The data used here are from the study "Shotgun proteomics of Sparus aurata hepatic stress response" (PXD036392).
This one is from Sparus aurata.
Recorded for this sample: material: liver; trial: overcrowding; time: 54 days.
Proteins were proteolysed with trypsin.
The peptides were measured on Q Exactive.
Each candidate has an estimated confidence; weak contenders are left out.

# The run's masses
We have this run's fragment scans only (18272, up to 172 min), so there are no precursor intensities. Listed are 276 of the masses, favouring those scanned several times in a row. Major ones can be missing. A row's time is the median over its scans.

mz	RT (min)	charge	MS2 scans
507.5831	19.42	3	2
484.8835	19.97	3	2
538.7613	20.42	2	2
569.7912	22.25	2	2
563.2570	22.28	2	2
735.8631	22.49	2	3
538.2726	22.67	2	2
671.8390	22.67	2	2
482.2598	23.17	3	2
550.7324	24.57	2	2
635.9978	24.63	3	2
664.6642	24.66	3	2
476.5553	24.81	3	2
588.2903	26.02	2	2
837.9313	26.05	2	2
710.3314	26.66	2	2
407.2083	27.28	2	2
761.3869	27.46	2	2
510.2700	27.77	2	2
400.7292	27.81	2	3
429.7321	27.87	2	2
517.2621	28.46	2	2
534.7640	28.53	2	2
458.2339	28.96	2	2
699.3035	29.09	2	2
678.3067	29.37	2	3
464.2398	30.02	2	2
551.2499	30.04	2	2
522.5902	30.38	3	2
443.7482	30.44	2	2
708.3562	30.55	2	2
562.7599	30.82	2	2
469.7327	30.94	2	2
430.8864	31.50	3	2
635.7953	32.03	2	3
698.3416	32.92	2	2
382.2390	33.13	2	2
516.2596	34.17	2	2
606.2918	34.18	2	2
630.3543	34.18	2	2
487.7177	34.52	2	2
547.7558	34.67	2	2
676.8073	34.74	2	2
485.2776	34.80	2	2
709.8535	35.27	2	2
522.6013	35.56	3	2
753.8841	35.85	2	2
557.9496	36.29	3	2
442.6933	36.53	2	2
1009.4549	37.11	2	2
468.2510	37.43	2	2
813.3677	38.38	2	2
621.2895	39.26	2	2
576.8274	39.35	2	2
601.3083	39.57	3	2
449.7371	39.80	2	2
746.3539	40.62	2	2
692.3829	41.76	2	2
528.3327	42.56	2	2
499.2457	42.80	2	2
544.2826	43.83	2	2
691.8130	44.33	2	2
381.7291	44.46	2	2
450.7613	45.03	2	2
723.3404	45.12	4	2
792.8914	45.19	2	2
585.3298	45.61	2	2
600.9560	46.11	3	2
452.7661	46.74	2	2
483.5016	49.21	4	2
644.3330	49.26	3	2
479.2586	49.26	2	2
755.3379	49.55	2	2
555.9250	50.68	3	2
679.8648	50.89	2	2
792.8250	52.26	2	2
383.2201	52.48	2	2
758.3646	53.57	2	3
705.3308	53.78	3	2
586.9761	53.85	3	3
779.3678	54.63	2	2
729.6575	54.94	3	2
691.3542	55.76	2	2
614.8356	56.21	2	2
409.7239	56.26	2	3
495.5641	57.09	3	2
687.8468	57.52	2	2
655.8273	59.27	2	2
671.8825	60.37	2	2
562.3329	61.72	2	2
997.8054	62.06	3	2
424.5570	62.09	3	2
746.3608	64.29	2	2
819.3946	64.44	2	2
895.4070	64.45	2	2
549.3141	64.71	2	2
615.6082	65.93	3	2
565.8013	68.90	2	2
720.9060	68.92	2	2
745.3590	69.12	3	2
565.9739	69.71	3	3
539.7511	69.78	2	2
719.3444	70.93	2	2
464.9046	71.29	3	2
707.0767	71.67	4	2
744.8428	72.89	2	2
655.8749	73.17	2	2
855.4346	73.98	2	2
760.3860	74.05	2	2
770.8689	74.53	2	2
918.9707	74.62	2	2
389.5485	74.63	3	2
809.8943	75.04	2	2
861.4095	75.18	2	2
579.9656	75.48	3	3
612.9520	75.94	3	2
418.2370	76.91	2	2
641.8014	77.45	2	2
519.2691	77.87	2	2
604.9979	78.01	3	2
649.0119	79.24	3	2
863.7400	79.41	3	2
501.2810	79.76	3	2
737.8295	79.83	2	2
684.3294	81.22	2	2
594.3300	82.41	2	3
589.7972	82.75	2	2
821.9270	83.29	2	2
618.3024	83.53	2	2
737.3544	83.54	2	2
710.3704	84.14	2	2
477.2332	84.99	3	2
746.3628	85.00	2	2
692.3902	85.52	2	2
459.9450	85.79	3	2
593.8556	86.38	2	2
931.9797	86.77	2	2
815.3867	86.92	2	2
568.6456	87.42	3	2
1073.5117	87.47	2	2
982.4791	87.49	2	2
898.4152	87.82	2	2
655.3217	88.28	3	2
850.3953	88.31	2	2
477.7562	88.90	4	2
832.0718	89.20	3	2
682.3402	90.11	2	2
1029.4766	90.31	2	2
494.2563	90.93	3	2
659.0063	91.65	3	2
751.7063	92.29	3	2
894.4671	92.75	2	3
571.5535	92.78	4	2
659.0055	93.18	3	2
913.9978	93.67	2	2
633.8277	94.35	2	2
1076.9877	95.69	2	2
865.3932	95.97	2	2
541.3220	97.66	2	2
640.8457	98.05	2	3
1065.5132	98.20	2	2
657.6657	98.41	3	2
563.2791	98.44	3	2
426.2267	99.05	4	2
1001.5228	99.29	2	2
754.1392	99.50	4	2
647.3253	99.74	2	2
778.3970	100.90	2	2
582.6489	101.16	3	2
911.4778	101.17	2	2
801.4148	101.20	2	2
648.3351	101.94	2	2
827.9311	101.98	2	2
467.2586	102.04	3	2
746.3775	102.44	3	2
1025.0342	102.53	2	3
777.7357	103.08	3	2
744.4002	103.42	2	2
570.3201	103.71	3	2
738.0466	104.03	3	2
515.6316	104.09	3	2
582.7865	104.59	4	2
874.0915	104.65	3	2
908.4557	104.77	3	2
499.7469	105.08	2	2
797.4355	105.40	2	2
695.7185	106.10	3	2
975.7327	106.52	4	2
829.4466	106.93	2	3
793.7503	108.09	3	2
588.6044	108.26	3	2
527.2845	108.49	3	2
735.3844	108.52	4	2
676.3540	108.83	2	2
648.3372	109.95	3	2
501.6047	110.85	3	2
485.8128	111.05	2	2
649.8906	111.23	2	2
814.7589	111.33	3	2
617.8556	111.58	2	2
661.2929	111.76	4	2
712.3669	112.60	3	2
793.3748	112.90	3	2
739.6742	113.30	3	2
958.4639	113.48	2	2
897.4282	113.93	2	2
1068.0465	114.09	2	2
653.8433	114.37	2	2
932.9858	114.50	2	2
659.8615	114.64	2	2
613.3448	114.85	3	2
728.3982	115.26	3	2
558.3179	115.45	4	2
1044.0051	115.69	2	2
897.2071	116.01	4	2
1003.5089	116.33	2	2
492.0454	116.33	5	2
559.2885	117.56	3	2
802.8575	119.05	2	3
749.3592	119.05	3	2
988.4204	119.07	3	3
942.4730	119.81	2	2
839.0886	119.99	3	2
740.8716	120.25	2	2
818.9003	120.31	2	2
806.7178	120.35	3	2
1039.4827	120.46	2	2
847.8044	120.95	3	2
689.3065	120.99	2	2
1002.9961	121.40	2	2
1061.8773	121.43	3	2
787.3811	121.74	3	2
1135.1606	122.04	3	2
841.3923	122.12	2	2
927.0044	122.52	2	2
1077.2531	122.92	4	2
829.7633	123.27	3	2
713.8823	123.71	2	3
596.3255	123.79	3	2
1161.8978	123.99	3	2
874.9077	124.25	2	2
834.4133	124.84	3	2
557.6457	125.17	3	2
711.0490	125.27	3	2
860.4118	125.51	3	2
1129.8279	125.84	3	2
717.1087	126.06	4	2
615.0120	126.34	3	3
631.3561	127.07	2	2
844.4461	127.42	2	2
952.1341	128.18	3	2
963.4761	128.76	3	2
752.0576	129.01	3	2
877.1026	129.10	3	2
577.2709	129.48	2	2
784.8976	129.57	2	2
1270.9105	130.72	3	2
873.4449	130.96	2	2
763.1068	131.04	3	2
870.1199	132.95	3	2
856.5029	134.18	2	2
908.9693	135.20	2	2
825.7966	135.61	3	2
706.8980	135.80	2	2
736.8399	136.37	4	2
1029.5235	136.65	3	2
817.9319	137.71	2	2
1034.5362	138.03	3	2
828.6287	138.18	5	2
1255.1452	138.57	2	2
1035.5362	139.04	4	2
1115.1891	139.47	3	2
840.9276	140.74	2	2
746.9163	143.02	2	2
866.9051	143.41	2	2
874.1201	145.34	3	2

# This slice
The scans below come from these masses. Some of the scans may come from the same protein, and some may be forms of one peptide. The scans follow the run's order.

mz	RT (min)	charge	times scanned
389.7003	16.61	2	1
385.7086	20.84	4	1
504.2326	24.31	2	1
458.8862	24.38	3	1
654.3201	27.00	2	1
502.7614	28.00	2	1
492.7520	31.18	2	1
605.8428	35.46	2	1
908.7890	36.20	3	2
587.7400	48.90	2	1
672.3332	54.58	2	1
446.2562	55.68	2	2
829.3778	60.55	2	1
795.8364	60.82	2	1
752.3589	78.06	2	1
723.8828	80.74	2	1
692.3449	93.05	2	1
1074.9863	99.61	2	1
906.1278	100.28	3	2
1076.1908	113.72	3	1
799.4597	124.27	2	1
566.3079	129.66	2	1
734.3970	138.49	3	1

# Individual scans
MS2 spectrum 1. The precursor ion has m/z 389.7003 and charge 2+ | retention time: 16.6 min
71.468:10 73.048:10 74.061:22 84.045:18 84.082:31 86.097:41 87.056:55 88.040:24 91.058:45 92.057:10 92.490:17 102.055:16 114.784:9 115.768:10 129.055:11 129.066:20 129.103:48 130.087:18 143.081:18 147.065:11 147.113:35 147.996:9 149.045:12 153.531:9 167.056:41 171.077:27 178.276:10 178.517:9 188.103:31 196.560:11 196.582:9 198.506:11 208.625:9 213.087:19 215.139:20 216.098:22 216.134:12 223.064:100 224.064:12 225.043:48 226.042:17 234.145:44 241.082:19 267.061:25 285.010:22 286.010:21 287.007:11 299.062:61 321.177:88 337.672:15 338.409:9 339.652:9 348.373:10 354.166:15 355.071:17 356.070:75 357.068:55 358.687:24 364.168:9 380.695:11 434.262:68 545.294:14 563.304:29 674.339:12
Fragment matches: 147.11: y(1) +K; 234.15: y(2) +S; 321.18: y(3) +S; 434.26: y(4) +I; 563.30: y(5) +E; 216.10: b(2) +NT; 129.10: y(1)-H2O; 130.09: y(1)-NH3; 216.13: y(2)-H2O; 545.29: y(5)-H2O; 87.06: a(1); 188.10: a(2); 380.70: parent-H2O^2+; 74.06: imm T; 84.05: imm E-H2O; 84.08: imm K-NH3; 86.10: imm L/I; 102.06: imm E
Peptide: NTEISSK
P(correct): 0.90

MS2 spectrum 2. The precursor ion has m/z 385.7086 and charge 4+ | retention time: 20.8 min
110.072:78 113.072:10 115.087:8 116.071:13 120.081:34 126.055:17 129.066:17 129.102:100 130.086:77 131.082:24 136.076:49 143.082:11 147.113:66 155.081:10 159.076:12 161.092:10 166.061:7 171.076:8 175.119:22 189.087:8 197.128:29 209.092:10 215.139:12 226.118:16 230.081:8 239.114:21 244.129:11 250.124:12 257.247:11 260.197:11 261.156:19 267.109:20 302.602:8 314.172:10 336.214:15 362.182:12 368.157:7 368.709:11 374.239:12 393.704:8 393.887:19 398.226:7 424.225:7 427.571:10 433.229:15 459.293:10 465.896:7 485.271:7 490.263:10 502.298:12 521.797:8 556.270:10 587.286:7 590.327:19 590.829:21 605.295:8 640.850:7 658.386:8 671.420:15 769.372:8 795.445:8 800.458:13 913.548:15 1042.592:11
Fragment matches: 147.11: y(1) +K; 260.20: y(2) +I; 671.42: y(6); 336.21: y(6)^2+; 800.46: y(7) +E; 913.55: y(8) +L; 1042.59: y(9) +E; 521.80: y(9)^2+; 590.33: y(10)^2+ +H; 393.89: y(10)^3+; 640.85: y(11)^2+ +T; 427.57: y(11)^3+; 490.26: y(13)^3+ +ST; 159.08: b(2) +AS; 129.10: y(1)-H2O; 130.09: y(1)-NH3; 131.08: a(2); 368.16: internal THE; 110.07: imm H; 590.83: y(10)^2+ isotope
Peptide: ASTTHELEGRPTIK
P(correct): 0.99

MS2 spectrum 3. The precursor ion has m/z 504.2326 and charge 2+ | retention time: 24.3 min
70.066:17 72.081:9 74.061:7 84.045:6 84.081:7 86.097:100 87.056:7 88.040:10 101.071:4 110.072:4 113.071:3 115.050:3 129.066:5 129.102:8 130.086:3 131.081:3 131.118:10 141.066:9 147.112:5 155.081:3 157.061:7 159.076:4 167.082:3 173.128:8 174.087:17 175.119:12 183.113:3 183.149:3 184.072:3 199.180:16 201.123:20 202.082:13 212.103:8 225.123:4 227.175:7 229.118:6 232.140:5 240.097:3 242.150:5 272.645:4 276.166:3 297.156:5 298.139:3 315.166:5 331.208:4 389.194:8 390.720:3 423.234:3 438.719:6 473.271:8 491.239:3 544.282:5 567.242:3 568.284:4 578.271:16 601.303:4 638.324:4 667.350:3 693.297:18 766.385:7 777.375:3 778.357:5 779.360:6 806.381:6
Fragment matches: 175.12: y(1) +R; 232.14: y(2) +G; 331.21: y(3) +V; 491.24: y(4) +C(cam); 578.27: y(5) +S; 693.30: y(6) +D; 806.38: y(7) +L; 202.08: b(2) +NS; 315.17: b(3) +L; 184.07: b(2)-H2O; 297.16: b(3)-H2O; 298.14: b(3)-NH3; 87.06: a(1); 174.09: a(2); 173.13: internal SL-CO; 183.11: internal SL-H2O; 201.12: internal SL; 229.12: internal LD; 72.08: imm V; 86.10: imm L/I; 88.04: imm D
Peptide: NSLDSC(cam)VGR
P(correct): 0.99

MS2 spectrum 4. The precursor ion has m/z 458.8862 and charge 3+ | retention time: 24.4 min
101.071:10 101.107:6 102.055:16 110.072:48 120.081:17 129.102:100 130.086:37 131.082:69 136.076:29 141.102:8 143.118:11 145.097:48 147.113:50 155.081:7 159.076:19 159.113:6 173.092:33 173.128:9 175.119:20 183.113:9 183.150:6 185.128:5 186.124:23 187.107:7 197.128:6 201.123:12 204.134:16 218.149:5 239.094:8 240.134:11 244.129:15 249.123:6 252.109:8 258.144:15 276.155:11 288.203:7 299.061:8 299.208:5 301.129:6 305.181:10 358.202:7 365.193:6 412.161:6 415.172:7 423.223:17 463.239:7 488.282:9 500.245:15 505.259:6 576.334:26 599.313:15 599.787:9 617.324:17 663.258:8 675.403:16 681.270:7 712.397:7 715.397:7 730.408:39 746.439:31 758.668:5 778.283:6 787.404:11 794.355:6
Fragment matches: 147.11: y(1) +K; 276.16: y(2) +E; 423.22: y(3) +F; 787.40: y(6) +NHI; 159.08: b(2) +SA; 129.10: y(1)-H2O; 130.09: y(1)-NH3; 258.14: y(2)-H2O; 599.79: y(9)-H2O^2+; 131.08: a(2); 365.19: internal NHI; 415.17: internal YHN; 101.11: imm K; 102.06: imm E; 110.07: imm H; 120.08: imm F; 136.08: imm Y
Peptide: SAEYHNHIFEK
P(correct): 0.99

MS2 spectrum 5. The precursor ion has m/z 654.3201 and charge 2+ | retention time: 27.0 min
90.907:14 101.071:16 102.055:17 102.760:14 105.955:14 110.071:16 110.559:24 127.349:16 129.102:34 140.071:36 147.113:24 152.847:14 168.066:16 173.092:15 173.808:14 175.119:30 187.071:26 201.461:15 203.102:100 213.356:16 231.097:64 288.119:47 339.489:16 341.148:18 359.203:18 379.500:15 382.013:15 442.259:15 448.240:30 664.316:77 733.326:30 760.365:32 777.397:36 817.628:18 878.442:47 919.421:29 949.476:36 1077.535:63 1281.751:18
Fragment matches: 147.11: y(1) +K; 448.24: y(4) +TAE; 664.32: y(6) +TD; 777.40: y(7) +I; 878.44: y(8) +T; 949.48: y(9) +A; 1077.54: y(11) +GA; 231.10: b(2) +TE; 288.12: b(3) +G; 129.10: y(1)-H2O; 760.37: y(7)-NH3; 341.15: b(4)-H2O; 203.10: a(2); 173.09: internal AT; 187.07: internal EG; 102.06: imm E
Peptide: TEGAATITDTAEK
P(correct): 0.99

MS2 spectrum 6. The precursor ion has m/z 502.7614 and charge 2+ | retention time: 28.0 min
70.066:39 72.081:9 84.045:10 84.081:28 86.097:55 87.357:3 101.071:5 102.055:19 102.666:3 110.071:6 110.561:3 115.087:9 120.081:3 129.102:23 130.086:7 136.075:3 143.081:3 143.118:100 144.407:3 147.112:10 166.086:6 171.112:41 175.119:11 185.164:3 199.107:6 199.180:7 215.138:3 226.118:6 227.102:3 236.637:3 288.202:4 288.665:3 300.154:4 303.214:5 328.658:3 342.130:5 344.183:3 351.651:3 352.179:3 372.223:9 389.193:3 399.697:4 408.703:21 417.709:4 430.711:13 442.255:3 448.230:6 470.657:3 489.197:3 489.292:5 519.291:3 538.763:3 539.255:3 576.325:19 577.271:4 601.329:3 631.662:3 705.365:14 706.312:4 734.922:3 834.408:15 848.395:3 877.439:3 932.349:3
Fragment matches: 147.11: y(1) +K; 303.21: y(2) +R; 489.29: y(3) +W; 576.33: y(4) +S; 288.67: y(4)^2+; 705.37: y(5) +E; 834.41: y(6) +E; 417.71: y(6)^2+; 171.11: b(2) +GL; 300.15: b(3) +E; 129.10: y(1)-H2O; 130.09: y(1)-NH3; 344.18: y(5)-H2O^2+; 408.70: y(6)-H2O^2+; 143.12: a(2); 84.05: imm E-H2O; 84.08: imm K-NH3; 86.10: imm L/I; 102.06: imm E
Peptide: GLEESWRK
P(correct): 0.99

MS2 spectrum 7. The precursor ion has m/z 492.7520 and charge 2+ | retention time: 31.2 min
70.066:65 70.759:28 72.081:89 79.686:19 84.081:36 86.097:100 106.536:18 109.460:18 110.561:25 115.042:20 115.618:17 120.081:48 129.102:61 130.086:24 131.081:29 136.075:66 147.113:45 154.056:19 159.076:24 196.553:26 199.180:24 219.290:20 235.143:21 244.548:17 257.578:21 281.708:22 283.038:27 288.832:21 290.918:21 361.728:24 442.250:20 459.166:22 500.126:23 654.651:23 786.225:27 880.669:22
Fragment matches: 147.11: y(1) +K; 442.25: b(3) +RER; 129.10: y(1)-H2O; 130.09: y(1)-NH3; 84.08: imm K-NH3
Peptide: RERDHGSK
P(correct): 0.35

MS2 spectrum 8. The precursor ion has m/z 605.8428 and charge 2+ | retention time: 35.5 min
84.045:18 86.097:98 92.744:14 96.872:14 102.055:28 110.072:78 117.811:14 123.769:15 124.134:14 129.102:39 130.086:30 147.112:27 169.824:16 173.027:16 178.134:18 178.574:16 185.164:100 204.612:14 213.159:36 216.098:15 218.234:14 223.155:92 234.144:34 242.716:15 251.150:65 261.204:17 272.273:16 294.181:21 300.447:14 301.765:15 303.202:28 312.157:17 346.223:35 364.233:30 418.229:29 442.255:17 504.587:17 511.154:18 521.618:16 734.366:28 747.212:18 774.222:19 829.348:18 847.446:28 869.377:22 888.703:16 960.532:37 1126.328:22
Fragment matches: 147.11: y(1) +K; 234.14: y(2) +S; 734.37: y(8); 847.45: y(9) +L; 960.53: y(10) +I; 251.15: b(2) +HL; 364.23: b(3) +I; 129.10: y(1)-H2O; 130.09: y(1)-NH3; 346.22: b(3)-H2O; 223.16: a(2); 84.05: imm E-H2O; 86.10: imm L/I; 102.06: imm E; 110.07: imm H
Peptide: HLILAAATGESK
P(correct): 0.90

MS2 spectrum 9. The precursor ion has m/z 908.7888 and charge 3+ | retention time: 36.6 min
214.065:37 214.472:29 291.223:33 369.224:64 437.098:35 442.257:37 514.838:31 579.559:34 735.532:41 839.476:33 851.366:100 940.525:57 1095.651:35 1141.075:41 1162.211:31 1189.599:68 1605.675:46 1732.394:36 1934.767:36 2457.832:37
Fragment matches: 369.22: y(3) +PPR; 839.48: y(8); 940.53: y(9) +T; 1141.08: y(24)^2+; 1189.60: y(25)^2+ +P
Peptide: TASSPPTSPRPGSASGSSTATASNVVPPR
P(correct): 0.60

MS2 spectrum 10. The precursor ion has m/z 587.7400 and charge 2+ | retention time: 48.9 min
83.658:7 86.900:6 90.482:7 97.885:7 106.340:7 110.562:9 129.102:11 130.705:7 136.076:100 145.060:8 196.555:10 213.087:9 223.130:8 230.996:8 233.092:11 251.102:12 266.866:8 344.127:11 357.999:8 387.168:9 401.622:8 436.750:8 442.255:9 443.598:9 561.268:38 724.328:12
Fragment matches: 561.27: y(5); 724.33: y(6) +Y; 129.10: y(1)-H2O; 145.06: a(2); 213.09: internal PD; 344.13: internal PDM; 136.08: imm Y
Peptide: GDYDYPDMAK
P(correct): 0.60

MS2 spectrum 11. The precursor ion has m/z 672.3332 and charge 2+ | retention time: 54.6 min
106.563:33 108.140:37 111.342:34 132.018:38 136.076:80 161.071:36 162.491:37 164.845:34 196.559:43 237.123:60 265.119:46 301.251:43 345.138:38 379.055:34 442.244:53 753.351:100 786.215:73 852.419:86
Fragment matches: 753.35: y(6); 852.42: y(7) +V; 265.12: b(2) +TY; 237.12: a(2); 136.08: imm Y
Peptide: TYNIVYEQASR
P(correct): 0.90

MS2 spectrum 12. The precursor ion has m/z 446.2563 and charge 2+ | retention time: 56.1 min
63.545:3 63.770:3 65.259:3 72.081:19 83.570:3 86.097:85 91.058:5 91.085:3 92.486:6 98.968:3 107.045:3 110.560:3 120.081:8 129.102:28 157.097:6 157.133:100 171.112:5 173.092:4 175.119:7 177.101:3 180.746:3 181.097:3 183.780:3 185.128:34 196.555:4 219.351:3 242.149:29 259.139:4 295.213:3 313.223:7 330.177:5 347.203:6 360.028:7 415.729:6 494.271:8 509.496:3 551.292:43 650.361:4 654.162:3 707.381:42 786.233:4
Fragment matches: 175.12: y(1) +R; 347.20: y(3) +AT; 494.27: y(4) +F; 551.29: y(5) +G; 650.36: y(6) +V; 707.38: y(7) +G; 185.13: b(2) +AL; 242.15: b(3) +G; 259.14: y(2)-NH3; 330.18: y(3)-NH3; 157.13: a(2); 129.10: internal GV-CO; 157.10: internal GV; 171.11: internal LG; 173.09: internal AT; 72.08: imm V; 86.10: imm L/I; 120.08: imm F
Peptide: ALGVGFATR
P(correct): 0.65
Runners-up: AIGVGFATR (0.35)
Leucine and isoleucine cannot be told apart here.

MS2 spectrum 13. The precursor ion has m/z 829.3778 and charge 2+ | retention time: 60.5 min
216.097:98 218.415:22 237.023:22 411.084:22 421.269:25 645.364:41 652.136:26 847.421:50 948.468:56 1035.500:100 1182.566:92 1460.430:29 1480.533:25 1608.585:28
Fragment matches: 645.36: y(6); 847.42: y(8) +SD; 948.47: y(9) +T; 1035.50: y(10) +S; 1182.57: y(11) +F; 216.10: b(2) +SQ
Peptide: SQMEFSTSDGQATLR
P(correct): 0.90

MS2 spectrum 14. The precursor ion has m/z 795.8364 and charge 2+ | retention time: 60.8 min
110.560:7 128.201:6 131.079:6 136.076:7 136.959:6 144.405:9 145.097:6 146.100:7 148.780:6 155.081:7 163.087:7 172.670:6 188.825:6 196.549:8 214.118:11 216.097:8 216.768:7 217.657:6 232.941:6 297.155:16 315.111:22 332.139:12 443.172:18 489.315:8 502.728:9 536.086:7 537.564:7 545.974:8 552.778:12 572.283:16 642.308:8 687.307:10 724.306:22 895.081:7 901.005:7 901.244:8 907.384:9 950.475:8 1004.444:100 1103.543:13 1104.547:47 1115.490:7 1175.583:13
Fragment matches: 572.28: y(4); 687.31: y(5) +D; 907.38: y(7) +GY; 1004.44: y(8) +P; 502.73: y(8)^2+; 1115.49: y(9)-NH3; 214.12: a(3); 315.11: internal PGC(cam); 443.17: internal PGC(cam)Q; 136.08: imm Y
Peptide: GSPGC(cam)QPGYDFYSR
P(correct): 0.90

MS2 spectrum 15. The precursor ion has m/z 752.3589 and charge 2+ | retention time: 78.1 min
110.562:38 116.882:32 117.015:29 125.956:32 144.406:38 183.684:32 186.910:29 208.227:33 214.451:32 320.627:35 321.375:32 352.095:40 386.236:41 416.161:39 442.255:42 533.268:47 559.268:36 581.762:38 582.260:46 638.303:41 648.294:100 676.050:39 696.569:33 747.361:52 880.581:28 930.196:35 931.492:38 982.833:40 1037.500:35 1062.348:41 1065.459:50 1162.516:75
Fragment matches: 533.27: y(5); 648.29: y(6) +D; 747.36: y(7) +V; 1065.46: y(10) +SC(cam)A; 1162.52: y(11) +P; 581.76: y(11)^2+; 638.30: y(12)^2+ +L; 416.16: internal PSC(cam)A; 582.26: y(11)^2+ isotope
Peptide: LDLPSC(cam)AVDAASER
P(correct): 0.90

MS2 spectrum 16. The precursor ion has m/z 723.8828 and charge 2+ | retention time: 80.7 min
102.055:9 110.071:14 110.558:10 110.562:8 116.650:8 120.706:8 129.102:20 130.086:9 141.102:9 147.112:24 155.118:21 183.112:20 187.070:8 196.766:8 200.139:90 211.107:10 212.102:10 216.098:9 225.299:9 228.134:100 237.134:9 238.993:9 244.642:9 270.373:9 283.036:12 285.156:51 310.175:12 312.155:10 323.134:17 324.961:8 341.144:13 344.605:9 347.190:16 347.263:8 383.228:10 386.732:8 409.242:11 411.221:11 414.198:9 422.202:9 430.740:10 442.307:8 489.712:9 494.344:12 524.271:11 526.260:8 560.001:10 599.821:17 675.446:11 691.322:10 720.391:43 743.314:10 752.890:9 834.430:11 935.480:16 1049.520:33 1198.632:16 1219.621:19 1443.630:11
Fragment matches: 147.11: y(1) +K; 310.18: y(2) +Y; 409.24: y(3) +V; 524.27: y(4) +D; 720.39: y(6) +PV; 834.43: y(7) +N; 935.48: y(8) +T; 1049.52: y(9) +N; 1219.62: y(11) +GI; 228.13: b(2) +NL; 285.16: b(3) +G; 129.10: y(1)-H2O; 130.09: y(1)-NH3; 211.11: b(2)-NH3; 200.14: a(2); 212.10: internal NP; 216.10: internal NT; 312.16: internal PVD; 411.22: internal PVDV
Peptide: NLGINTNPVDVYK
P(correct): 0.99

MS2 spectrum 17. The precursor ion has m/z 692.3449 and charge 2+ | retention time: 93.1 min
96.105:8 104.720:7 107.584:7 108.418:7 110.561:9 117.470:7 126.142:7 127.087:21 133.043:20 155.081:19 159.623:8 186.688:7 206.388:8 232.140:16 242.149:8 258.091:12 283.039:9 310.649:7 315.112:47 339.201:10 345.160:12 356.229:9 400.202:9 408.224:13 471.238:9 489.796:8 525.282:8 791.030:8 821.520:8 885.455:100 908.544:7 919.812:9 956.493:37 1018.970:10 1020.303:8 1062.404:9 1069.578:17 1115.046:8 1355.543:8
Fragment matches: 232.14: y(2) +GR; 885.46: y(7); 956.49: y(8) +A; 1069.58: y(9) +L; 155.08: b(2) +GP; 315.11: b(3) +C(cam); 127.09: a(2); 242.15: internal LQ; 258.09: internal PC(cam); 339.20: internal PLQ; 345.16: internal C(cam)LA; 525.28: internal PLQW; 133.04: imm C(cam)
Peptide: GPC(cam)LAPLQWEGR
P(correct): 0.90

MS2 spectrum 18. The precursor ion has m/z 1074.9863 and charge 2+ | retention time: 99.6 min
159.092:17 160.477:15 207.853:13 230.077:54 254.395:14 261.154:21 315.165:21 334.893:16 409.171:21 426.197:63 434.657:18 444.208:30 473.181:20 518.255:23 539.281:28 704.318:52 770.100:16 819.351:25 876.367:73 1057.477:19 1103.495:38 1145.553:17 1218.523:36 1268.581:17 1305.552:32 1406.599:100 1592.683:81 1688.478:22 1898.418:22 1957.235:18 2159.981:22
Fragment matches: 261.15: y(2) +NK; 518.26: y(4) +EQ; 704.32: y(6) +GE; 819.35: y(7) +D; 876.37: y(8) +G; 1103.50: y(10) +VQ; 1218.52: y(11) +D; 1305.55: y(12) +S; 1406.60: y(13) +T; 1592.68: y(14) +W; 230.08: b(2) +DN; 444.21: b(4) +LT; 1145.55: b(10); 426.20: b(4)-H2O; 539.28: b(5)-H2O; 315.17: a(3); 159.09: imm W
Peptide: DNLTLWTSDVQGDGEEQNK
P(correct): 0.99

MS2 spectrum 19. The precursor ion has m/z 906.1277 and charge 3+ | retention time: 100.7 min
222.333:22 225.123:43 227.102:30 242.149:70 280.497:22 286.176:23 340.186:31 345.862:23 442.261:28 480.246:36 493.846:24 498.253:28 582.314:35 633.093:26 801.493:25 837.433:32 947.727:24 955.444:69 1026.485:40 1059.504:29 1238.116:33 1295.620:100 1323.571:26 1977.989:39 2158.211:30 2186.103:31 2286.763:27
Fragment matches: 955.44: y(8); 1026.49: y(9) +A; 1295.62: y(12) +PAT; 1977.99: y(18); 1238.12: y(23)^2+; 242.15: b(2) +IQ; 225.12: b(2)-NH3; 2186.10: b(21)-NH3; 227.10: internal PE; 340.19: internal LPE; 498.25: internal PGETL; 582.31: internal PEILE
Peptide: IQPGETLPEILETPATAPQESEHTK
P(correct): 0.60

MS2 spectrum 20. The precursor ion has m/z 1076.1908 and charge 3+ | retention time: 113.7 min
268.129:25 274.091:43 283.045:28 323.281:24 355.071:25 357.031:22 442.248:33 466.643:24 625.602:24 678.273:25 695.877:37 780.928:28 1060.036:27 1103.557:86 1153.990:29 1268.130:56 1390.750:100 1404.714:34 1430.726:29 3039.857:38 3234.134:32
Fragment matches: 1390.75: y(13); 695.88: y(13)^2+; 780.93: y(15)^2+ +GI; 1060.04: y(20)^2+; 1103.56: y(21)^2+ +S; 1268.13: y(24)^2+ +SEI
Peptide: TTEC(cam)SLSEISSVDEQGIPIYRPAAGAEAFK
P(correct): 0.60

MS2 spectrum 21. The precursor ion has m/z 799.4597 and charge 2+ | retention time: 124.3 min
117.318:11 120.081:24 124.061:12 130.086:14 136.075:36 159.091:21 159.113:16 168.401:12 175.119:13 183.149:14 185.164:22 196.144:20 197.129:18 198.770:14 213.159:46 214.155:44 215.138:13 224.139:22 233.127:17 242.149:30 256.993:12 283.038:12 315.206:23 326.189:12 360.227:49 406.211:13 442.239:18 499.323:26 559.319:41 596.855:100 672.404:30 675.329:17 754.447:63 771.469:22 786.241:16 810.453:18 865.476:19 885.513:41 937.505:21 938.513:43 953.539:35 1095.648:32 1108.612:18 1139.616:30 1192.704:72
Fragment matches: 499.32: y(5); 754.45: y(8) +PSA; 953.54: y(10) +AQ; 1139.62: y(11) +W; 213.16: b(2) +VL; 360.23: b(3) +F; 130.09: y(1)-NH3; 865.48: y(9)-NH3; 185.16: a(2); 120.08: imm F; 159.09: imm W
Peptide: VLFVWAQPSAPAALK
P(correct): 0.90
Probably co-isolated: QIYPPINVLPSLSR (2+), giving 175.12: y(1); 242.15: b(2); 559.32: y(5); 672.40: y(6); 771.47: y(7); 885.51: y(8); 1095.65: y(10); 1192.70: y(11)

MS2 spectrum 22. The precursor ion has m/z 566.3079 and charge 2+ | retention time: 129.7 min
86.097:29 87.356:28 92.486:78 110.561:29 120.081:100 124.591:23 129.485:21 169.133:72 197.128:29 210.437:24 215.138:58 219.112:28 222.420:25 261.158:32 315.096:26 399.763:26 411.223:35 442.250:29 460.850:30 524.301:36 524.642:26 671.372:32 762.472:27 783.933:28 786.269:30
Fragment matches: 411.22: y(3) +YTK; 524.30: y(4) +L; 671.37: y(5) +F; 215.14: a(2); 86.10: imm L/I; 120.08: imm F
Peptide: ELFAFLYTK
P(correct): 0.90

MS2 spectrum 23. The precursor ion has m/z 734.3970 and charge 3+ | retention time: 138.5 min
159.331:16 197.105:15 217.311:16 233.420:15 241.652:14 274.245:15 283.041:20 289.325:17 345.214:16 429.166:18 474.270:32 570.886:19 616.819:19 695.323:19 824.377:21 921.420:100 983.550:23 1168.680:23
Fragment matches: 695.32: y(5); 824.38: y(6) +E; 921.42: y(7) +P; 983.55: b(9)
Peptide: DLRLPSVTTIAIPEGYNWR
P(correct): 0.60

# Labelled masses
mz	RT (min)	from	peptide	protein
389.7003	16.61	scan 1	NTEISSK	FABP7
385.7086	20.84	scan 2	ASTTHELEGRPTIK	pum2
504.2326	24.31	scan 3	NSLDSC(cam)VGR	ENDOU
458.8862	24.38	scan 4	SAEYHNHIFEK	si:dkey-51e6.1
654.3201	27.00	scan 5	TEGAATITDTAEK	pum2
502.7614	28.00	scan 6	GLEESWRK	AGXT
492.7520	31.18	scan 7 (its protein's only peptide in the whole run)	RERDHGSK (only a guess)	ANO8, if the peptide is right (rests on one peptide)
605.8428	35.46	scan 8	HLILAAATGESK	14-3-3 protein epsilon (A0A671W001)
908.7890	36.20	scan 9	TASSPPTSPRPGSASGSSTATASNVVPPR (uncertain)	SRP72, if the peptide is right
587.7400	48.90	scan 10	GDYDYPDMAK (uncertain)	SCP2, if the peptide is right
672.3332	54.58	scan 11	TYNIVYEQASR	pum2
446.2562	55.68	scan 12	ALGVGFATR (I or L uncertain)	FABP7
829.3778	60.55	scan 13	SQMEFSTSDGQATLR	pum2
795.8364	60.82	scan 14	GSPGC(cam)QPGYDFYSR	PBLD
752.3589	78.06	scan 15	LDLPSC(cam)AVDAASER	UPB1
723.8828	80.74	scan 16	NLGINTNPVDVYK	IQGAP2
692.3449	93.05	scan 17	GPC(cam)LAPLQWEGR	EPDR1
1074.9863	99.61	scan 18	DNLTLWTSDVQGDGEEQNK	14-3-3 protein epsilon (A0A671W001)
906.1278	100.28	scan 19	IQPGETLPEILETPATAPQESEHTK (uncertain)	IQGAP2, if the peptide is right
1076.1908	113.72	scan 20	TTEC(cam)SLSEISSVDEQGIPIYRPAAGAEAFK (uncertain)	pum2, if the peptide is right
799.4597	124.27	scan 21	VLFVWAQPSAPAALK	CIAPIN1
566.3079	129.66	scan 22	ELFAFLYTK	ENDOU
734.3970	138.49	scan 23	DLRLPSVTTIAIPEGYNWR (uncertain)	AGXT, if the peptide is right

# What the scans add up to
- Scans 1 and 12: 2 peptides of Cellular retinoic acid-binding protein 1 (FABP7, A0A671TSV1). These scans cover residues 23-31 and 60-66 of its 132 residues.
- Scans 2, 5, 11 and 13: 4 peptides of Vitellogenin domain-containing protein (pum2, A0A671W5P2). These scans cover residues 1293-1305, 1476-1490, 1778-1791 and 2751-2761 of its 3065 residues. Scan 20 may belong here too.
- Scans 3 and 22: 2 peptides of Uridylate-specific endoribonuclease (ENDOU, A0A671TIF3). These scans cover residues 33-41 and 231-239 of its 400 residues.
- Scans 8 and 18: 2 peptides of 14-3-3 protein epsilon (LOC115593449, A0A671W001). These scans cover residues 108-119 and 227-245 of its 256 residues.